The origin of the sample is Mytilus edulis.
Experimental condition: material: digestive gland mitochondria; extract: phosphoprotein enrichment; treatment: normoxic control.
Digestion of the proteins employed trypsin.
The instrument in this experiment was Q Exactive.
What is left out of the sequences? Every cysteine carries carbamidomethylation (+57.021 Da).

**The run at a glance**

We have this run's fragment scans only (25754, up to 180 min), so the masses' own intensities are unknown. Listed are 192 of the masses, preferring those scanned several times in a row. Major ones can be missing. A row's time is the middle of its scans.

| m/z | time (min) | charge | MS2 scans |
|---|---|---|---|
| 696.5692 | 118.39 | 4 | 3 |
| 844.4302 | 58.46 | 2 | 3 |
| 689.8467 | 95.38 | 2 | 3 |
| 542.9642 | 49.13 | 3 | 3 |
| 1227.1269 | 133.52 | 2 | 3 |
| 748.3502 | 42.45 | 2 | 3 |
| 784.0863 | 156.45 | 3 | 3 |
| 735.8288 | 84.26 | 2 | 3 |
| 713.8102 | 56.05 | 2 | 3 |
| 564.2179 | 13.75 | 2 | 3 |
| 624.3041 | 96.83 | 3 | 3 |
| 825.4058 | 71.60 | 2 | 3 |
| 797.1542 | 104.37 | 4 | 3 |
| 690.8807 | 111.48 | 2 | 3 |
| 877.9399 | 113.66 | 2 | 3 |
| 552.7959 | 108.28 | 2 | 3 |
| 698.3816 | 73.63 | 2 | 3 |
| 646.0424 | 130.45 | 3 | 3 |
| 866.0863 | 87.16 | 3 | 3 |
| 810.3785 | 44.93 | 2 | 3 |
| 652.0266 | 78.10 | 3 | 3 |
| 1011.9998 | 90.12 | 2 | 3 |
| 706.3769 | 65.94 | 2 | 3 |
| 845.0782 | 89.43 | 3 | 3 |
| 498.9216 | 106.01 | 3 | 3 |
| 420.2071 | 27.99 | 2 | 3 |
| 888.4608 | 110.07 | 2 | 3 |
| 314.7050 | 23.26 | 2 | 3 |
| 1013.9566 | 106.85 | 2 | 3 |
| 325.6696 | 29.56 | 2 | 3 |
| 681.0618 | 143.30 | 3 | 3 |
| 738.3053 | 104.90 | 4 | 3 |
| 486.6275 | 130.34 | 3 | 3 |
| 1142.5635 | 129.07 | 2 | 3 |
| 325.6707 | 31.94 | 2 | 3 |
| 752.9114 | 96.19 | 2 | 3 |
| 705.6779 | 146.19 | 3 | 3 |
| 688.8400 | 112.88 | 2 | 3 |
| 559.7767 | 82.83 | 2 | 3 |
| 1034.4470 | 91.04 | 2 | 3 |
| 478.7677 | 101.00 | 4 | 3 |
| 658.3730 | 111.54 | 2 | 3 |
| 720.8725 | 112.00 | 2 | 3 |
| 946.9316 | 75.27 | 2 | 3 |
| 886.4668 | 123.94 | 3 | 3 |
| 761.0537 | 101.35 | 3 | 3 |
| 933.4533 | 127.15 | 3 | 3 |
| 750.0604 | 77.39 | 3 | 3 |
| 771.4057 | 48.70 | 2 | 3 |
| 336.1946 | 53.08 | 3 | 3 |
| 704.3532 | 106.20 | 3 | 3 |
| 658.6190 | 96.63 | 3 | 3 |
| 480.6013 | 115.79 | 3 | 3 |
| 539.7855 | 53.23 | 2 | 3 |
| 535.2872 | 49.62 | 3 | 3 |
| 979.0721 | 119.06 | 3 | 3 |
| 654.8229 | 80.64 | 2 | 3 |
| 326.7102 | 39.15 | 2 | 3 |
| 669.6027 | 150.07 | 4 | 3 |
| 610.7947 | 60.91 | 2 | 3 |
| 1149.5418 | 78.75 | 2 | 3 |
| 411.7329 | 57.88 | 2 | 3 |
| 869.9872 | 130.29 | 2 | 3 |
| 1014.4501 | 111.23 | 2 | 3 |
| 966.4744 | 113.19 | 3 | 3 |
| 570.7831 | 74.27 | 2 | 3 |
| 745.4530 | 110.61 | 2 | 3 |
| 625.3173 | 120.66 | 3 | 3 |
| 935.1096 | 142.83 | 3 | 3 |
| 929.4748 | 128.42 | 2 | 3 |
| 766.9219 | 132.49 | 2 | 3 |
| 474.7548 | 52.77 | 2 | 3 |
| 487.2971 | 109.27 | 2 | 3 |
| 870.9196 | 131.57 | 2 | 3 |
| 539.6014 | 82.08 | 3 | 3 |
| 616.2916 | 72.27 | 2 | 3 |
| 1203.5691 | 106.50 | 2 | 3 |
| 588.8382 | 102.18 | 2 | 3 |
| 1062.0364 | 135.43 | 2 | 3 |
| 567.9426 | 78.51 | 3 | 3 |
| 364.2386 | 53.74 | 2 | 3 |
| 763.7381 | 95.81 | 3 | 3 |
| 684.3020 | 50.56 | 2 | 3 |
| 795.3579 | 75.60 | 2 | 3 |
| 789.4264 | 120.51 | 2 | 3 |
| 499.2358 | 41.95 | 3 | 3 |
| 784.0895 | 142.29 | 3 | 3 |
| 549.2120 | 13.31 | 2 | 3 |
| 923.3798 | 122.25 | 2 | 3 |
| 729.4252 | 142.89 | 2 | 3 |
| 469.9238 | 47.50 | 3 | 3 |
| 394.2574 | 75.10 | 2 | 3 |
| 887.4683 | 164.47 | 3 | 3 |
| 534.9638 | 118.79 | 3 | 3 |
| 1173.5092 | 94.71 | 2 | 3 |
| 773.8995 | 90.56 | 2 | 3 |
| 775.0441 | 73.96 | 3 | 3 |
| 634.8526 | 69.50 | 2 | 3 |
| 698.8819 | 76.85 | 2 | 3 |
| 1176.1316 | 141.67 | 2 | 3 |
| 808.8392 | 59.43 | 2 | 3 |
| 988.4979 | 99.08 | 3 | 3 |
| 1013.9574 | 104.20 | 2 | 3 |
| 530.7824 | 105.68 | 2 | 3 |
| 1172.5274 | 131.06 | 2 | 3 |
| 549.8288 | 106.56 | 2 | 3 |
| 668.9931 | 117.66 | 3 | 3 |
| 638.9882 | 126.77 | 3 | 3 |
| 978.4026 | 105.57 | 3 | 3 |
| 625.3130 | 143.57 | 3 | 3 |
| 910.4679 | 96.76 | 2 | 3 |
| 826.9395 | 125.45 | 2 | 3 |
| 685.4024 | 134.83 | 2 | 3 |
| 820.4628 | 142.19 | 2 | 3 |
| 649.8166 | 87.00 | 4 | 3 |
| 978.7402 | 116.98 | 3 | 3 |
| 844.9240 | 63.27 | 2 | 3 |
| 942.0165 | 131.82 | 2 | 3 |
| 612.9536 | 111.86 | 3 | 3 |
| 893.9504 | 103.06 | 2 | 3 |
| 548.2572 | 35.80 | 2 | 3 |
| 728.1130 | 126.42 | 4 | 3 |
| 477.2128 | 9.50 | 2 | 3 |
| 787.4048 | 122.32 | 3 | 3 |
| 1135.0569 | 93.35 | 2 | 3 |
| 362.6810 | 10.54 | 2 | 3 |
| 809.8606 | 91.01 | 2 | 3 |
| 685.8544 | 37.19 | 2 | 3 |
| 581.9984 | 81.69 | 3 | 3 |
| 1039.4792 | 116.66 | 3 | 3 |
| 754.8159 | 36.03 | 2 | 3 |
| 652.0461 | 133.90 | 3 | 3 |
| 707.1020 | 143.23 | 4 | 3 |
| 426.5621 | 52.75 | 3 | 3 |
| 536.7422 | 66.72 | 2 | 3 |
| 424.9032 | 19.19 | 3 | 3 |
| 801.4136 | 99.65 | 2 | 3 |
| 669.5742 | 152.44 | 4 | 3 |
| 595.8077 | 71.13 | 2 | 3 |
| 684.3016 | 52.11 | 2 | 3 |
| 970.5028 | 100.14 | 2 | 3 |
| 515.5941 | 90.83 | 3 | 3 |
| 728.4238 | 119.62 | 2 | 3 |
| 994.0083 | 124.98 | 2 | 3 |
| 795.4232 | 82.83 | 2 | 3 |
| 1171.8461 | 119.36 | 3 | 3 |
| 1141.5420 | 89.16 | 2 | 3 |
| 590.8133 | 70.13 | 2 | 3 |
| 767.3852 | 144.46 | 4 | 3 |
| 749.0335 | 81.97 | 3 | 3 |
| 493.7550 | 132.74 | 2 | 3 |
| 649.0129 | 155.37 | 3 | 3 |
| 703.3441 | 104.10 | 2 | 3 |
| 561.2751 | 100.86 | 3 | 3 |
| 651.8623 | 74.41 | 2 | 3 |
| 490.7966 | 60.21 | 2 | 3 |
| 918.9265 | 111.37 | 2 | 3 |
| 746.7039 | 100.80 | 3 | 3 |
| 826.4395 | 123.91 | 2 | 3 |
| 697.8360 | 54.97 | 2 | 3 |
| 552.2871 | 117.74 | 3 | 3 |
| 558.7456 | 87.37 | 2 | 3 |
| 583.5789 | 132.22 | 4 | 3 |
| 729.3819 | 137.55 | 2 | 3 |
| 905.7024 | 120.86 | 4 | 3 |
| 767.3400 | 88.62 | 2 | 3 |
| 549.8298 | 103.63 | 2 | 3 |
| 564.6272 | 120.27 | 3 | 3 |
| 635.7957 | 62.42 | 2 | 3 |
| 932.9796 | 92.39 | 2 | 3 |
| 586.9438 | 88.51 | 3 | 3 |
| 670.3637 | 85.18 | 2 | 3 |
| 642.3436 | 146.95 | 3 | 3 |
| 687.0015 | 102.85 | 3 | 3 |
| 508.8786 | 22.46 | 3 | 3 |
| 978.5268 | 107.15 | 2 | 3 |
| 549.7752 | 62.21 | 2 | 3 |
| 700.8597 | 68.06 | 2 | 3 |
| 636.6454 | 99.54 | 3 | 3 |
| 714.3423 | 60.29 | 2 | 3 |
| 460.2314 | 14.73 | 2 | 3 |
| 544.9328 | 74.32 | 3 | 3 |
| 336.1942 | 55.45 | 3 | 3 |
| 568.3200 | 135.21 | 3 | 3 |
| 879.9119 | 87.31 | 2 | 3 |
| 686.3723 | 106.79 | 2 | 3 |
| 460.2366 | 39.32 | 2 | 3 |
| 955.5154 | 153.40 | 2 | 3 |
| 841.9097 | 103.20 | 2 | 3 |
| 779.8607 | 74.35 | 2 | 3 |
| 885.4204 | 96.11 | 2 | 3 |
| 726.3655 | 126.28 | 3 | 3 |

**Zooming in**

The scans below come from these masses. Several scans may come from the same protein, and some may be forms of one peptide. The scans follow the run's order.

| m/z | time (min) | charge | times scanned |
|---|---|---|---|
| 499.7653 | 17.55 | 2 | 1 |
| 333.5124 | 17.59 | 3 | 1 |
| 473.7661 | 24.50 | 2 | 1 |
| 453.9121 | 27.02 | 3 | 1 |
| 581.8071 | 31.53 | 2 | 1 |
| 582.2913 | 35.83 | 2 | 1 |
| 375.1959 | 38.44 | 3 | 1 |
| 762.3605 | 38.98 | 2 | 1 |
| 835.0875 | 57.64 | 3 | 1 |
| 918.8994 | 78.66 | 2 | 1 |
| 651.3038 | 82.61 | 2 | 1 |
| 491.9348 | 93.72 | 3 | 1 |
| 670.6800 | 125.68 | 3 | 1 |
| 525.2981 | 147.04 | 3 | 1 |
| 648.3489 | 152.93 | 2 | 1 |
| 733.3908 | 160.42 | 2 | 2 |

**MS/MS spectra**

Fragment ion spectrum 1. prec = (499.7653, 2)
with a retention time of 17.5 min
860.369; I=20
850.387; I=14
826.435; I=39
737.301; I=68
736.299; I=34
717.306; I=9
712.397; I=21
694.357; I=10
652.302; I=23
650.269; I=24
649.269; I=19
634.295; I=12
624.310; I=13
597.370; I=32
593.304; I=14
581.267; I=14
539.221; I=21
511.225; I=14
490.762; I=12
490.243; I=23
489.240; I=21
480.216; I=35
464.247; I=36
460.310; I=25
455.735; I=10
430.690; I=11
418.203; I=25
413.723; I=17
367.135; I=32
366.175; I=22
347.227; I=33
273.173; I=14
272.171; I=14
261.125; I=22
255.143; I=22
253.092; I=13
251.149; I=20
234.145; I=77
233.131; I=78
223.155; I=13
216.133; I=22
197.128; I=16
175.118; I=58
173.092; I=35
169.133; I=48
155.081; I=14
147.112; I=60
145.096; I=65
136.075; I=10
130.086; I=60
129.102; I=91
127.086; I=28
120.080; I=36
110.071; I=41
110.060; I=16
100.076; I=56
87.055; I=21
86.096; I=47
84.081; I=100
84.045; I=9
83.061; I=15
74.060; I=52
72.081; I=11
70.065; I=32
Explained peaks: 74.060 imm(T), 84.081 imm(K-17), 86.096 imm(L/I), 87.055 imm(N), 110.071 imm(H), 129.102 y_1-18, 130.086 y_1-17, 145.096 a_2, 147.112 y_1, 155.081 b_2-18, 173.092 b_2, 216.133 y_2-18, 234.145 y_2, 347.227 y_3, 366.175 int DHL, 367.135 int NDH, 413.723 y_7^2+, 418.203 b_8-17^2+, 455.735 y_8-17^2+, 460.310 y_4, 464.247 y_8^2+, 480.216 int NDHL, 490.762 parent-18^2+, 511.225 a_5, 539.221 b_5, 597.370 y_5, 624.310 a_6, 634.295 b_6-18, 652.302 b_6, 712.397 y_6, 826.435 y_7
Peptide: ATNDHLLSK
Reliability: 99%
Protein: Hydroxysteroid dehydrogenase-like protein 1,Very-long-chain 3-oxoacyl-CoA reductase,Very-long-chain 3-oxoacyl-CoA reductase-B,Inactive hydroxysteroid dehydrogenase-like protein 1 (MEDL_39692, A0A8S3T7W0)

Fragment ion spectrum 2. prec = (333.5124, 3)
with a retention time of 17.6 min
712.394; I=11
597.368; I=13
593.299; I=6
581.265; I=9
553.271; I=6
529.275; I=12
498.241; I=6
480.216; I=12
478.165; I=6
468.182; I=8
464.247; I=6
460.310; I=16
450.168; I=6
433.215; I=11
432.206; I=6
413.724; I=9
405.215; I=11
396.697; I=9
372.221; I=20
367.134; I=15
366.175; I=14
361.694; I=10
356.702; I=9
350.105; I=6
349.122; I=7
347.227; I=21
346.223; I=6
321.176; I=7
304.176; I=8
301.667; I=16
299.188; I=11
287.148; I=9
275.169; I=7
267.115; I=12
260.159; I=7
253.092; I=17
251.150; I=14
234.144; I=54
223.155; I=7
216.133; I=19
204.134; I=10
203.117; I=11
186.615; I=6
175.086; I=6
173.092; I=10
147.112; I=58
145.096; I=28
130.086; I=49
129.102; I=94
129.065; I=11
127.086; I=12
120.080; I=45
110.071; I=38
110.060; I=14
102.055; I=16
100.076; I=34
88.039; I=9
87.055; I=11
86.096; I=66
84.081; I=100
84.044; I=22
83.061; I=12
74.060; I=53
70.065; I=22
Same neutral mass as scan 1, in a different charge state and at about the same time. Recurring here: scan 1's y_1, y_2, y_3, y_4, y_5, y_6, y_7^2+ and y_8^2+.
Explained peaks: 74.060 y_1^2+, 84.081 imm(K-17), 86.096 imm(L/I), 87.055 imm(N), 88.039 imm(D), 110.071 imm(H), 129.102 y_1-18, 130.086 y_1-17, 145.096 a_2, 147.112 y_1, 173.092 b_2, 216.133 y_2-18, 223.155 int HL-28, 234.144 y_2, 251.150 int HL, 253.092 int DH, 299.188 y_5^2+, 347.227 y_3, 356.702 y_6^2+, 366.175 int DHL, 367.134 int NDH, 405.215 y_7-17^2+, 413.724 y_7^2+, 460.310 y_4, 464.247 y_8^2+, 468.182 int TNDH, 480.216 int NDHL, 597.368 y_5, 712.394 y_6
Peptide: ATNDHLLSK
Reliability: 99%
Protein: Hydroxysteroid dehydrogenase-like protein 1,Very-long-chain 3-oxoacyl-CoA reductase,Very-long-chain 3-oxoacyl-CoA reductase-B,Inactive hydroxysteroid dehydrogenase-like protein 1 (MEDL_39692, A0A8S3T7W0)

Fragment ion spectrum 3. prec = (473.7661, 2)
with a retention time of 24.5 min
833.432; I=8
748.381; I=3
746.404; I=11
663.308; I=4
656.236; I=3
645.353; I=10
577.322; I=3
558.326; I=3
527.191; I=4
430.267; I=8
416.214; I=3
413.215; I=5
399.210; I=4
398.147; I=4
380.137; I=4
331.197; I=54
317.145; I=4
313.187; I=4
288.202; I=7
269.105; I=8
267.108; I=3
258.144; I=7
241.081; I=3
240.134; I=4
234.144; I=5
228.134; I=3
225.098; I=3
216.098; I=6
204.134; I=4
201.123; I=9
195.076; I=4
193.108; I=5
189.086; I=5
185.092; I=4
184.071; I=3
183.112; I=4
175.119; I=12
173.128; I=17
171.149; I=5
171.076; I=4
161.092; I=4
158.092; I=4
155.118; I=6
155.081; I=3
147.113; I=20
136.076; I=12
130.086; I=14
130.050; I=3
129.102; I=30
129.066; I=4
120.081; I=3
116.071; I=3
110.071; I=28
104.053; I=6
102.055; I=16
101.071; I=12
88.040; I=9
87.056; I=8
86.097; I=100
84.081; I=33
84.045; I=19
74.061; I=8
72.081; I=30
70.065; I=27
Explained peaks: 70.065 imm(P), 72.081 imm(V), 74.061 imm(T), 84.045 imm(Q-17), 84.081 imm(K-17), 86.097 imm(L/I), 101.071 imm(Q), 129.102 y_1-18, 130.086 y_1-17, 147.113 y_1, 161.092 int ST-28, 171.076 int ST-18, 173.128 a_2, 183.112 b_2-18, 185.092 int PS, 189.086 int ST, 201.123 b_2, 216.098 int SQ, 228.134 int QV, 234.144 y_2, 313.187 y_3-18, 317.145 int TSQ, 331.197 y_3, 416.214 int TSQV, 430.267 y_4, 558.326 y_5, 645.353 y_6, 746.404 y_7, 833.432 y_8
Peptide: LSTSQVPSK
Reliability: 99%
Protein: Carnitine O-acetyltransferase (MEDL_67264, A0A8S3VE65)

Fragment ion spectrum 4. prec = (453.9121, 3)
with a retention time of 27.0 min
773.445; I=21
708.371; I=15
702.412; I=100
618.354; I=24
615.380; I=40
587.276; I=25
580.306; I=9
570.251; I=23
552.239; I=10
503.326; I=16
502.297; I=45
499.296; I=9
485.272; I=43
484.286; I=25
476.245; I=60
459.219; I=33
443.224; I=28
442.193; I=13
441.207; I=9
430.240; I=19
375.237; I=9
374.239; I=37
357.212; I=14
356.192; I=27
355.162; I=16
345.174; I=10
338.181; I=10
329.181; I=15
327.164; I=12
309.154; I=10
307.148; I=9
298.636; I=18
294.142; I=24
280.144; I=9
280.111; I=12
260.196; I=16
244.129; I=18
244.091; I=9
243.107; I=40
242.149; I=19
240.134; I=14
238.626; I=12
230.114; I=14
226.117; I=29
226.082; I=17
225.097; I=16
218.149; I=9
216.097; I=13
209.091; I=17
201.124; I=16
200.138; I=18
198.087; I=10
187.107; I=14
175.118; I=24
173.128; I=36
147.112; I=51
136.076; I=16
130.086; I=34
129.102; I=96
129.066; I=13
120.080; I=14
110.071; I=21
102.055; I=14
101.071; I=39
Explained peaks: 101.071 imm(Q), 129.102 y_1-18, 130.086 y_1-17, 147.112 y_1, 173.128 int SI-28, 198.087 int TN-18, 201.124 int SI, 216.097 int TN, 226.117 b_2-18, 230.114 b_4^2+, 242.149 int IQ, 243.107 int NQ, 244.129 b_2, 260.196 y_2, 294.142 b_5^2+, 327.164 b_3-18, 329.181 int SIQ, 345.174 b_3, 356.192 int IQN, 357.212 y_3-17, 374.239 y_3, 441.207 b_4-18, 442.193 b_4-17, 443.224 int SIQN, 459.219 b_4, 484.286 y_4-18, 485.272 y_4-17, 502.297 y_4, 570.251 b_5-17, 587.276 b_5, 615.380 y_5, 702.412 y_6, 773.445 y_7
Peptide: DKTNQASIQNIK
Reliability: 99%
Protein: Carnitine O-acetyltransferase (MEDL_67264, A0A8S3VE65)

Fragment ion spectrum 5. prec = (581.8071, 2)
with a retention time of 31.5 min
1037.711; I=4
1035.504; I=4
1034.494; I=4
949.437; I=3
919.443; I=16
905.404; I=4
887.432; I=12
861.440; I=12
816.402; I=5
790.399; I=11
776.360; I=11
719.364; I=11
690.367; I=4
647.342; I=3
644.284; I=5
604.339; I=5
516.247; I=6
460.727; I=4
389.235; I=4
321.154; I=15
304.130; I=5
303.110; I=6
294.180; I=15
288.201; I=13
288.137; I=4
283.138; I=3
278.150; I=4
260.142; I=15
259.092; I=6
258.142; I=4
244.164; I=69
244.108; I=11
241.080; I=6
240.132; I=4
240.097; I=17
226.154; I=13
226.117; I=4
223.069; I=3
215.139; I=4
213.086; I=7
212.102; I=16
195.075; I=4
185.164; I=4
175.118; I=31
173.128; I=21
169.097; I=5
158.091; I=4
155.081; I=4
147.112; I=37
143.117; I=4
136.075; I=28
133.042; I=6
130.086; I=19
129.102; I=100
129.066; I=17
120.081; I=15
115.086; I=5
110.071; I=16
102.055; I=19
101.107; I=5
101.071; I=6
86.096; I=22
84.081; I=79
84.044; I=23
Explained peaks: 84.044 imm(E-18), 84.081 imm(K-17), 86.096 imm(L/I), 101.107 a_1, 102.055 imm(E), 120.081 imm(F), 129.102 y_1-18, 130.086 y_1-17, 147.112 y_1, 226.154 y_2-18, 244.164 y_2, 690.367 b_6, 816.402 y_7, 887.432 y_8, 919.443 b_8, 1034.494 y_9, 1035.504 y_9 M+1
Peptide: KFATEINDPK
Reliability: 90%
Protein: Integrin beta (MEDL_52080, A0A8S3UF43)

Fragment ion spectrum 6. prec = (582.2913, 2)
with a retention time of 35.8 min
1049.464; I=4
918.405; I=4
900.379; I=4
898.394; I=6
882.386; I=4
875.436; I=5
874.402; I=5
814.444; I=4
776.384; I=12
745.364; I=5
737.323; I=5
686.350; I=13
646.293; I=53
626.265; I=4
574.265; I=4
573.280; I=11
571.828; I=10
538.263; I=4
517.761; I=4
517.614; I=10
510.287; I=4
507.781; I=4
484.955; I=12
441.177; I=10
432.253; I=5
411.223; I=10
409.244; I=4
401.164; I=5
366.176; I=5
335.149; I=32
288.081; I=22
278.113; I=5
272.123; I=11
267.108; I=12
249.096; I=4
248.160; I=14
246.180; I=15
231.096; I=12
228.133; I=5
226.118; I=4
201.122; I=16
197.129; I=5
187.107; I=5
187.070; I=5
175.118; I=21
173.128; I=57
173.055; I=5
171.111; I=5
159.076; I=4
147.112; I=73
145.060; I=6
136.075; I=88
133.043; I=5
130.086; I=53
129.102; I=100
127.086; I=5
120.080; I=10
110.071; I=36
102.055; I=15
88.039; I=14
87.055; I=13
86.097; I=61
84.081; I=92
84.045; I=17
Explained peaks: 84.045 imm(E-18), 84.081 imm(K-17), 87.055 imm(N), 102.055 a_1, 129.102 y_1-18, 130.086 y_1-17, 136.075 imm(Y), 147.112 y_1, 159.076 a_2, 187.070 b_2, 246.180 y_2, 409.244 y_3, 441.177 int NYY, 517.761 y_8^2+, 573.280 parent-18^2+, 574.265 b_5-18, 686.350 y_5, 737.323 b_6-18, 814.444 y_6, 900.379 b_7-18, 918.405 b_7
Peptide: EGYKNYYVK
Reliability: 99%
Protein: Integrin beta (MEDL_52080, A0A8S3UF43)

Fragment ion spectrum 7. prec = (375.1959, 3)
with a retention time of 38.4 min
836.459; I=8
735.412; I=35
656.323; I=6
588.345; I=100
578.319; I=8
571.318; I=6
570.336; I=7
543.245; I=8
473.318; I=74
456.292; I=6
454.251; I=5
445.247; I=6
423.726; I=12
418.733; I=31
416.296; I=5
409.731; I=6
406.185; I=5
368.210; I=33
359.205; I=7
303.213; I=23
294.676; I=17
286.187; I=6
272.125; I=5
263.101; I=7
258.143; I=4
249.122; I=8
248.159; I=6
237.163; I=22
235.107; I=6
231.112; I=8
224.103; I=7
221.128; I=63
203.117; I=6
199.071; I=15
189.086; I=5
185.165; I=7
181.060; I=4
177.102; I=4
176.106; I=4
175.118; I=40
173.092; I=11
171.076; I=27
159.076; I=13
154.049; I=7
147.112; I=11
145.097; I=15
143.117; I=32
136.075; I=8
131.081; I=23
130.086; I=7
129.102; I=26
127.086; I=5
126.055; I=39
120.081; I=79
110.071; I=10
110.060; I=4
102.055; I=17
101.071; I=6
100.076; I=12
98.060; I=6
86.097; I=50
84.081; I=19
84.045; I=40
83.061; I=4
Explained peaks: 84.045 imm(E-18), 84.081 imm(K-17), 86.097 imm(L/I), 102.055 a_1, 120.081 imm(F), 131.081 int SA-28, 145.097 int AT-28, 159.076 int SA, 173.092 int AT, 175.118 y_1, 189.086 a_2, 199.071 b_2-18, 221.128 int TF-28, 231.112 int TF-18, 235.107 int FD-28, 237.163 y_4^2+, 249.122 int TF, 263.101 int FD, 286.187 y_2-17, 294.676 y_5^2+, 303.213 y_2, 359.205 y_6-18^2+, 368.210 y_6^2+, 409.731 y_7-18^2+, 416.296 y_3, 418.733 y_7^2+, 445.247 y_8-18^2+, 454.251 y_8^2+, 456.292 y_4-17, 473.318 y_4, 570.336 y_5-18, 571.318 y_5-17, 588.345 y_5, 735.412 y_6, 836.459 y_7
Peptide: ESATFDGIKR
Reliability: 99%
Protein: PXMP2 (MEDL_40082, A0A8S3SZI8)

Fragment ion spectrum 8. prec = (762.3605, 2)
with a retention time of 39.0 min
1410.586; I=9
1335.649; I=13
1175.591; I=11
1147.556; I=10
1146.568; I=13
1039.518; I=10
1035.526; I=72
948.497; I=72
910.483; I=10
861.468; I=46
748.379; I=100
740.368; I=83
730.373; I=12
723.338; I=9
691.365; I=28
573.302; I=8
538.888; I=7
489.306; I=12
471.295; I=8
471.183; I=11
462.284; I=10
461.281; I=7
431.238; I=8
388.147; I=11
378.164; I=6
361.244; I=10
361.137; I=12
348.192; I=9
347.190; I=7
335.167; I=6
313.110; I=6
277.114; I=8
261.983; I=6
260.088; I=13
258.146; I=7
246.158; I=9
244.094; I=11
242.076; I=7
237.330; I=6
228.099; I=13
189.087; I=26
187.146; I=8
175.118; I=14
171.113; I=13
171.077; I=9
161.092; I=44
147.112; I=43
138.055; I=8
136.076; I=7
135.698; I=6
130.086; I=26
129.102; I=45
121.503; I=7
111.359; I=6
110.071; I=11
Explained peaks: 129.102 y_1-18, 130.086 y_1-17, 147.112 y_1, 161.092 a_2, 171.077 b_2-18, 171.113 int LG, 189.087 b_2, 228.099 b_3-18, 242.076 int SGD-18, 244.094 int DQ, 258.146 int SLG, 260.088 int SGD, 361.137 b_4, 361.244 y_3, 388.147 int SGDQ, 431.238 y_8^2+, 471.183 b_5-18, 471.295 y_4-18, 489.306 y_4, 573.302 y_11-18^2+, 691.365 y_6, 730.373 y_7-18, 748.379 y_7, 861.468 y_8, 948.497 y_9, 1035.526 y_10, 1146.568 y_11-17, 1335.649 y_13
Peptide: TSGDQSSLGSDQTIK
Reliability: 99%
Protein: COL8A (MEDL_31839, A0A8S3S912)

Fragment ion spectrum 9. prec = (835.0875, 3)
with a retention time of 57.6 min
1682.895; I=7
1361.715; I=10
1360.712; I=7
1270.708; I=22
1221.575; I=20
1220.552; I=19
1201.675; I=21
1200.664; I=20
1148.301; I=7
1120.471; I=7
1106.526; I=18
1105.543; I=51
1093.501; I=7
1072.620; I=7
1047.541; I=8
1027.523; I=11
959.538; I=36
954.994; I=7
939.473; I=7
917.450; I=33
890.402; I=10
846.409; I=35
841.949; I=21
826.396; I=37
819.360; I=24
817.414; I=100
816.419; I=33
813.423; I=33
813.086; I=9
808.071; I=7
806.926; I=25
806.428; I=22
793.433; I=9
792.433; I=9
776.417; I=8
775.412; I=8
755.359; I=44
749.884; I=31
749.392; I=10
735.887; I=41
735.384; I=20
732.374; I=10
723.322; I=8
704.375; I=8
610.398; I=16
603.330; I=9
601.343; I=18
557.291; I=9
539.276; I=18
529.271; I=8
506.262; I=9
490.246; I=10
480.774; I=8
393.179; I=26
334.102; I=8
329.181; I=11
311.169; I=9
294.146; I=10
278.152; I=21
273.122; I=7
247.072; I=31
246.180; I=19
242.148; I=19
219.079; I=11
Explained peaks: 242.148 b_3, 294.146 y_2, 529.271 y_5-64, 601.343 b_11^2+, 610.398 b_6, 749.884 b_13^2+, 806.428 b_14^2+, 806.926 b_14^2+ M+1, 813.086 parent-64^3+, 813.423 parent-64^3+ M+1, 819.360 y_7, 841.949 b_15^2+, 890.402 y_8, 954.994 b_17^2+, 959.538 b_9, 1047.541 b_19^2+, 1072.620 b_10, 1201.675 b_11, 1361.715 b_12, 1682.895 b_15
Peptide: LAGIVRPHDLQ(+0.98)CHLAPEGQNM(+15.99)K as its M+2 isotope
Reliability: 90%
Protein: Integrin beta (MEDL_52080, A0A8S3UF43)

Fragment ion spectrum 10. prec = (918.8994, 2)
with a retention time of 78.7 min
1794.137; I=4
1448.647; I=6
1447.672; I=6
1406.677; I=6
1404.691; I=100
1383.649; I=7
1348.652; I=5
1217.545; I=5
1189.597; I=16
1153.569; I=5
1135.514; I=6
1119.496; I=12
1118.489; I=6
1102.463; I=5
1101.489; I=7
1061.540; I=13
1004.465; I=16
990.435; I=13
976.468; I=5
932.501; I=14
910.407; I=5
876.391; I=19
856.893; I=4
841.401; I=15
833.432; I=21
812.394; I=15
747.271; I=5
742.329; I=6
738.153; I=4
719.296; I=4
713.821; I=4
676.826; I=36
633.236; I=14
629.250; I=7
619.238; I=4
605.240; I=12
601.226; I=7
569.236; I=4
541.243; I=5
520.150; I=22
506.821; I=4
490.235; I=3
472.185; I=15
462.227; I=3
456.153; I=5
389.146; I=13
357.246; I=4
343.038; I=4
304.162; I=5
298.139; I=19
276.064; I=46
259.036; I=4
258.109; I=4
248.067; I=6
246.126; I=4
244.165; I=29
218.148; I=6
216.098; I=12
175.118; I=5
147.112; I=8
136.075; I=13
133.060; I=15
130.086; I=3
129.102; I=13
Explained peaks: 129.102 y_1-18, 130.086 y_1-17, 147.112 y_1, 244.165 y_2, 248.067 a_2, 276.064 b_2, 357.246 y_3, 389.146 b_3, 472.185 b_4-18, 520.150 int PM(+15.99)CD, 601.226 b_5-18, 619.238 b_5, 633.236 int PM(+15.99)CDI, 812.394 y_7-64, 876.391 y_7, 990.435 y_8, 1118.489 y_9, 1119.496 y_9 M+1, 1153.569 y_10-64, 1383.649 y_12-64
Peptide: DCITEVQNPM(+15.99)CDIPK as its M+1 isotope
Reliability: 98%
Protein: Integrin beta (MEDL_52080, A0A8S3UF43)

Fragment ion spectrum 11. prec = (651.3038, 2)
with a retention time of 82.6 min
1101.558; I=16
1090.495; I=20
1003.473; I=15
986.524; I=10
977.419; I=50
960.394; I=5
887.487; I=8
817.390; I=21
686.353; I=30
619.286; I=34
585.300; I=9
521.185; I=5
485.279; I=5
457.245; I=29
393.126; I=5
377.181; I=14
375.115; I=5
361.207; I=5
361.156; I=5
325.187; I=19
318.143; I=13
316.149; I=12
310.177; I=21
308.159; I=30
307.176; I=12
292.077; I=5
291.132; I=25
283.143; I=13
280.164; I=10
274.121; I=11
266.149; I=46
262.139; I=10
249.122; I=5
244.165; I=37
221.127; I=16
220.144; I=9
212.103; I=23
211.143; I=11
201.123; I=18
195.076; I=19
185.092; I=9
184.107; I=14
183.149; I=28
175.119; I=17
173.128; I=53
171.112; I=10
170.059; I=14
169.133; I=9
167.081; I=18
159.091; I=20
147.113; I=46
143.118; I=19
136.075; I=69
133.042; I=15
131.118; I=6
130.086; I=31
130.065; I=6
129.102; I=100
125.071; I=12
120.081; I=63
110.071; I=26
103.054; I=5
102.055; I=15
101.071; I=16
Explained peaks: 101.071 imm(Q), 120.081 imm(F), 129.102 y_1-18, 130.086 y_1-17, 133.042 imm(C(cam)), 136.075 imm(Y), 147.113 y_1, 184.107 a_2, 195.076 b_2-17, 212.103 b_2, 307.176 b_3-18, 308.159 b_3-17, 310.177 y_2, 325.187 b_3, 361.156 int MTQ, 375.115 int CMT-18, 377.181 int TQF, 393.126 int CMT, 457.245 y_3, 521.185 int CMTQ, 585.300 y_4, 686.353 y_5, 817.390 y_6, 960.394 y_7-17, 977.419 y_7, 1090.495 y_8
Peptide: NPLCMTQFYK
Reliability: 99%
Protein: Carnitine O-acetyltransferase (MEDL_67264, A0A8S3VE65)

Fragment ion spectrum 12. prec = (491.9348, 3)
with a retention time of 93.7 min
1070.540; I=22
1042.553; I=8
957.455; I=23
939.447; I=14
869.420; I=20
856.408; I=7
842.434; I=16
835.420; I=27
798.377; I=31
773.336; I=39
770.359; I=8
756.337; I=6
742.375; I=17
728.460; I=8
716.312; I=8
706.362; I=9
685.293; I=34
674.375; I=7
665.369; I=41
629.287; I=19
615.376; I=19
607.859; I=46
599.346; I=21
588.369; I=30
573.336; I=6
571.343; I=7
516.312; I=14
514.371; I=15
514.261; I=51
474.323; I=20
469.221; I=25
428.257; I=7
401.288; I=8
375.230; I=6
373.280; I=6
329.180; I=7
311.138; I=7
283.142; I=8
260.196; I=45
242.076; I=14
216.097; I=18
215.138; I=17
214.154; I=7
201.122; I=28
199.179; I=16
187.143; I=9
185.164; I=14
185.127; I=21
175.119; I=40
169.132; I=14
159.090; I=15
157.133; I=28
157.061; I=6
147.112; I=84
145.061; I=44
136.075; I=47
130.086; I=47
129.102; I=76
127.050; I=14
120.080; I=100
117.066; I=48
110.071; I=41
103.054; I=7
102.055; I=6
Explained peaks: 102.055 imm(E), 117.066 a_2, 127.050 b_2-18, 129.102 y_1-18, 130.086 y_1-17, 145.061 b_2, 147.112 y_1, 187.143 y_3^2+, 242.076 b_3-18, 260.196 y_2, 329.180 int INT, 373.280 y_3, 474.323 y_4, 514.261 int DLRE, 571.343 y_5-17, 588.369 y_5, 599.346 y_10-17^2+, 607.859 y_10^2+, 665.369 y_11^2+, 773.336 b_7
Peptide: GSDLREDINTLIK
Reliability: 99%
Protein: 1-phosphatidylinositol 4-kinase (MEDL_59695, A0A8S3UPF6)

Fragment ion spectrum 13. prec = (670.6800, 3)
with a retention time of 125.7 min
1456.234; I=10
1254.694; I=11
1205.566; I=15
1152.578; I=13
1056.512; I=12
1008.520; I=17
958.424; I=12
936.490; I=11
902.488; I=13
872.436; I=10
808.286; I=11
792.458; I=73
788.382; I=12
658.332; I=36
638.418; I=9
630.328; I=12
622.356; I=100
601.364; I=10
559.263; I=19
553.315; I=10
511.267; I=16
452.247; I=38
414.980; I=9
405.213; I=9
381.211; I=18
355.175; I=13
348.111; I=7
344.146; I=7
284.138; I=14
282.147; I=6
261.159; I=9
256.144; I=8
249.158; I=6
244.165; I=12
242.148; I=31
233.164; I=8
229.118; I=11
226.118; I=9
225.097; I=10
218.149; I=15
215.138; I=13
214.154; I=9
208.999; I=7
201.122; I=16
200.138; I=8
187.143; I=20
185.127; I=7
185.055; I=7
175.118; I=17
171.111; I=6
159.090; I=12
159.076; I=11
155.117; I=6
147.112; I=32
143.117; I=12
Explained peaks: 143.117 int AV-28, 147.112 y_1, 159.076 int TG, 159.090 imm(W), 171.111 int AV, 185.127 int LA, 200.138 y_2-18, 201.122 y_2-17, 218.149 y_2, 242.148 int GLA, 284.138 b_3-18, 355.175 int PWA, 381.211 y_3, 405.213 int GLAY, 452.247 y_4, 559.263 b_5, 622.356 y_6, 658.332 b_6, 792.458 y_8, 1152.578 y_12
Peptide: FGPWAVVTGSSEGIGLAYAK
Reliability: 99%
Protein: Hydroxysteroid dehydrogenase-like protein 1,Very-long-chain 3-oxoacyl-CoA reductase,Very-long-chain 3-oxoacyl-CoA reductase-B,Inactive hydroxysteroid dehydrogenase-like protein 1 (MEDL_39692, A0A8S3T7W0)

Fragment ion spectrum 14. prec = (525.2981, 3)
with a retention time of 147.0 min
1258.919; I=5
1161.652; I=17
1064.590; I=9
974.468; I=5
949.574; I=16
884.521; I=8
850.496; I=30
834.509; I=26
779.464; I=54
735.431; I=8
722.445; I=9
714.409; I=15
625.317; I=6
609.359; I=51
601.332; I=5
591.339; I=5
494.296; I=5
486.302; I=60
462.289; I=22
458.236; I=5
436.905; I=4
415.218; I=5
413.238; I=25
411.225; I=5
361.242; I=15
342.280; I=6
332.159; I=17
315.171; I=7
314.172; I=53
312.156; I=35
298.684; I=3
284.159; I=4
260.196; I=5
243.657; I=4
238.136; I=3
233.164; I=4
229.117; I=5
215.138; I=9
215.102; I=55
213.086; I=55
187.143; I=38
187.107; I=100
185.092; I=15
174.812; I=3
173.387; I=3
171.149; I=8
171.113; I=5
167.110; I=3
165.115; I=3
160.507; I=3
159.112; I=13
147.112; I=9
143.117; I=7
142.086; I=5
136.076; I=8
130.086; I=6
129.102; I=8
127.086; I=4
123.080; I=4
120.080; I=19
Explained peaks: 120.080 imm(F), 129.102 y_1-18, 130.086 y_1-17, 143.117 int VA-28, 147.112 y_1, 171.113 int VA, 185.092 int PD-28, 187.107 a_2, 187.143 int TL-28, 213.086 int PD, 215.102 b_2, 215.138 int TL, 260.196 y_2, 312.156 int VPD, 314.172 b_3, 361.242 y_3, 411.225 int VVPD, 413.238 b_4, 462.289 y_4, 591.339 y_5-18, 609.359 y_5, 625.317 b_6, 722.445 y_6, 779.464 y_7, 850.496 y_8, 949.574 y_9, 1064.590 y_10, 1161.652 y_11
Peptide: DVVVPDVAGIFTTLK
Reliability: 99%
Protein: TMEM70 (MEDL_29735, A0A8S3SGC2)

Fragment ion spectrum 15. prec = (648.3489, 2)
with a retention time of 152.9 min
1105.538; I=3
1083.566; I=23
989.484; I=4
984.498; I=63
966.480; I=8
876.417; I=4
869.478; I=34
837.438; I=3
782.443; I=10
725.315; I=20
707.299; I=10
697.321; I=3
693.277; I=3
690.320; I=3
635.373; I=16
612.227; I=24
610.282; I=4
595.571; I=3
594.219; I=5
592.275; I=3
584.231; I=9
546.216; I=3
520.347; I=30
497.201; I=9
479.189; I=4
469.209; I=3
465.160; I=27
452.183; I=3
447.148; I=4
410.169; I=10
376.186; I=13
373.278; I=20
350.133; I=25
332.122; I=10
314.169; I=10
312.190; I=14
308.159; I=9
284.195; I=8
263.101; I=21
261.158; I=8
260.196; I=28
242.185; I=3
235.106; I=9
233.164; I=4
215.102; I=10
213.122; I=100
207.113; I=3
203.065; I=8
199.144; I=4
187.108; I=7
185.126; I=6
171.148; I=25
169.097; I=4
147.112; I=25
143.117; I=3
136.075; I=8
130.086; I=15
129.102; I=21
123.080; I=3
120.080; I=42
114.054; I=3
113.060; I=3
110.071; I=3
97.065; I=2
Explained peaks: 114.054 b_1, 120.080 imm(F), 129.102 y_1-18, 130.086 y_1-17, 147.112 y_1, 171.148 int VV-28, 185.126 a_2, 187.108 int VD-28, 199.144 int VV, 203.065 int DS, 207.113 int SF-28, 213.122 b_2, 215.102 int VD, 233.164 int FL-28, 235.106 int SF, 242.185 y_2-18, 260.196 y_2, 261.158 int FL, 263.101 int FD, 284.195 a_3, 312.190 b_3, 314.169 int VVD, 332.122 int DSF-18, 350.133 int DSF, 373.278 y_3, 376.186 int DFL, 410.169 int FDF, 465.160 int DSFD, 497.201 int SFDF, 520.347 y_4, 635.373 y_5, 782.443 y_6, 869.478 y_7, 966.480 y_8-18, 984.498 y_8, 1083.566 y_9
Peptide: (+42.01)-AVVDSFDFLLK
Reliability: 99%
Protein: Hydroxysteroid dehydrogenase-like protein 1,Very-long-chain 3-oxoacyl-CoA reductase,Very-long-chain 3-oxoacyl-CoA reductase-B,Inactive hydroxysteroid dehydrogenase-like protein 1 (MEDL_39692, A0A8S3T7W0)

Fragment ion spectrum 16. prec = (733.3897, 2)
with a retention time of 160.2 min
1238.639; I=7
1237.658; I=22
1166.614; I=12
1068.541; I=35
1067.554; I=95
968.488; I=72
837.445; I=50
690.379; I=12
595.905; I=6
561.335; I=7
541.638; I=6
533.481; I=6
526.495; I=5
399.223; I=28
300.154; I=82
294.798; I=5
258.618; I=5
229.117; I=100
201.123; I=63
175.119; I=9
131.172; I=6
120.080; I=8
Explained peaks: none
Peptide: unidentified

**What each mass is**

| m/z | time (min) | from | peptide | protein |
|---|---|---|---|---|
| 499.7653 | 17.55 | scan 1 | ATNDHLLSK | Hydroxysteroid dehydrogenase-like protein 1,Very-long-chain 3-oxoacyl-CoA reductase,Very-long-chain 3-oxoacyl-CoA reductase-B,Inactive hydroxysteroid dehydrogenase-like protein 1 (A0A8S3T7W0) |
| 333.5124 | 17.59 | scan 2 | ATNDHLLSK | Hydroxysteroid dehydrogenase-like protein 1,Very-long-chain 3-oxoacyl-CoA reductase,Very-long-chain 3-oxoacyl-CoA reductase-B,Inactive hydroxysteroid dehydrogenase-like protein 1 (A0A8S3T7W0) |
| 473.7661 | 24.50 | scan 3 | LSTSQVPSK | Carnitine O-acetyltransferase (A0A8S3VE65) |
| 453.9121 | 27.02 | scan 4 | DKTNQASIQNIK | Carnitine O-acetyltransferase (A0A8S3VE65) |
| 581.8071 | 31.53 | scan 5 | KFATEINDPK | Integrin beta (A0A8S3UF43) |
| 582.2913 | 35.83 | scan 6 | EGYKNYYVK | Integrin beta (A0A8S3UF43) |
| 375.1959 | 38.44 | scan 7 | ESATFDGIKR | PXMP2 (A0A8S3SZI8) |
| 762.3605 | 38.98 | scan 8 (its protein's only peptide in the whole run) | TSGDQSSLGSDQTIK | COL8A (A0A8S3S912) (rests on one peptide) |
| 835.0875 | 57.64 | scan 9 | LAGIVRPHDLQ(+0.98)CHLAPEGQNM(+15.99)K as its M+2 isotope | Integrin beta (A0A8S3UF43) |
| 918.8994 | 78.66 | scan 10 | DCITEVQNPM(+15.99)CDIPK as its M+1 isotope | Integrin beta (A0A8S3UF43) |
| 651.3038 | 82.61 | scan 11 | NPLCMTQFYK | Carnitine O-acetyltransferase (A0A8S3VE65) |
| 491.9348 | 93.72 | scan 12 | GSDLREDINTLIK | 1-phosphatidylinositol 4-kinase (A0A8S3UPF6) |
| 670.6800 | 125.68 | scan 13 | FGPWAVVTGSSEGIGLAYAK | Hydroxysteroid dehydrogenase-like protein 1,Very-long-chain 3-oxoacyl-CoA reductase,Very-long-chain 3-oxoacyl-CoA reductase-B,Inactive hydroxysteroid dehydrogenase-like protein 1 (A0A8S3T7W0) |
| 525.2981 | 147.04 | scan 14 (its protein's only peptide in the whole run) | DVVVPDVAGIFTTLK | TMEM70 (A0A8S3SGC2) (rests on one peptide) |
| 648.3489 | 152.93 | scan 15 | (+42.01)-AVVDSFDFLLK | Hydroxysteroid dehydrogenase-like protein 1,Very-long-chain 3-oxoacyl-CoA reductase,Very-long-chain 3-oxoacyl-CoA reductase-B,Inactive hydroxysteroid dehydrogenase-like protein 1 (A0A8S3T7W0) |
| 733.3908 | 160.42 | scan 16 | unassigned | - |

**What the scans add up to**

- Scans 1, 2, 13 and 15: 3 peptides of Hydroxysteroid dehydrogenase-like protein 1,Very-long-chain 3-oxoacyl-CoA reductase,Very-long-chain 3-oxoacyl-CoA reductase-B,Inactive hydroxysteroid dehydrogenase-like protein 1 (MEDL_39692, A0A8S3T7W0). These scans cover residues 2-12, 47-55 and 66-85 of its 386 residues.
- Scans 3, 4 and 11: 3 peptides of Carnitine O-acetyltransferase (MEDL_67264, A0A8S3VE65). These scans cover residues 114-123, 217-228 and 498-506 of its 573 residues.
- Scans 5, 6, 9 and 10: 4 peptides of Integrin beta (MEDL_52080, A0A8S3UF43). These scans cover residues 18-39, 73-81, 491-500 and 511-525 of its 543 residues.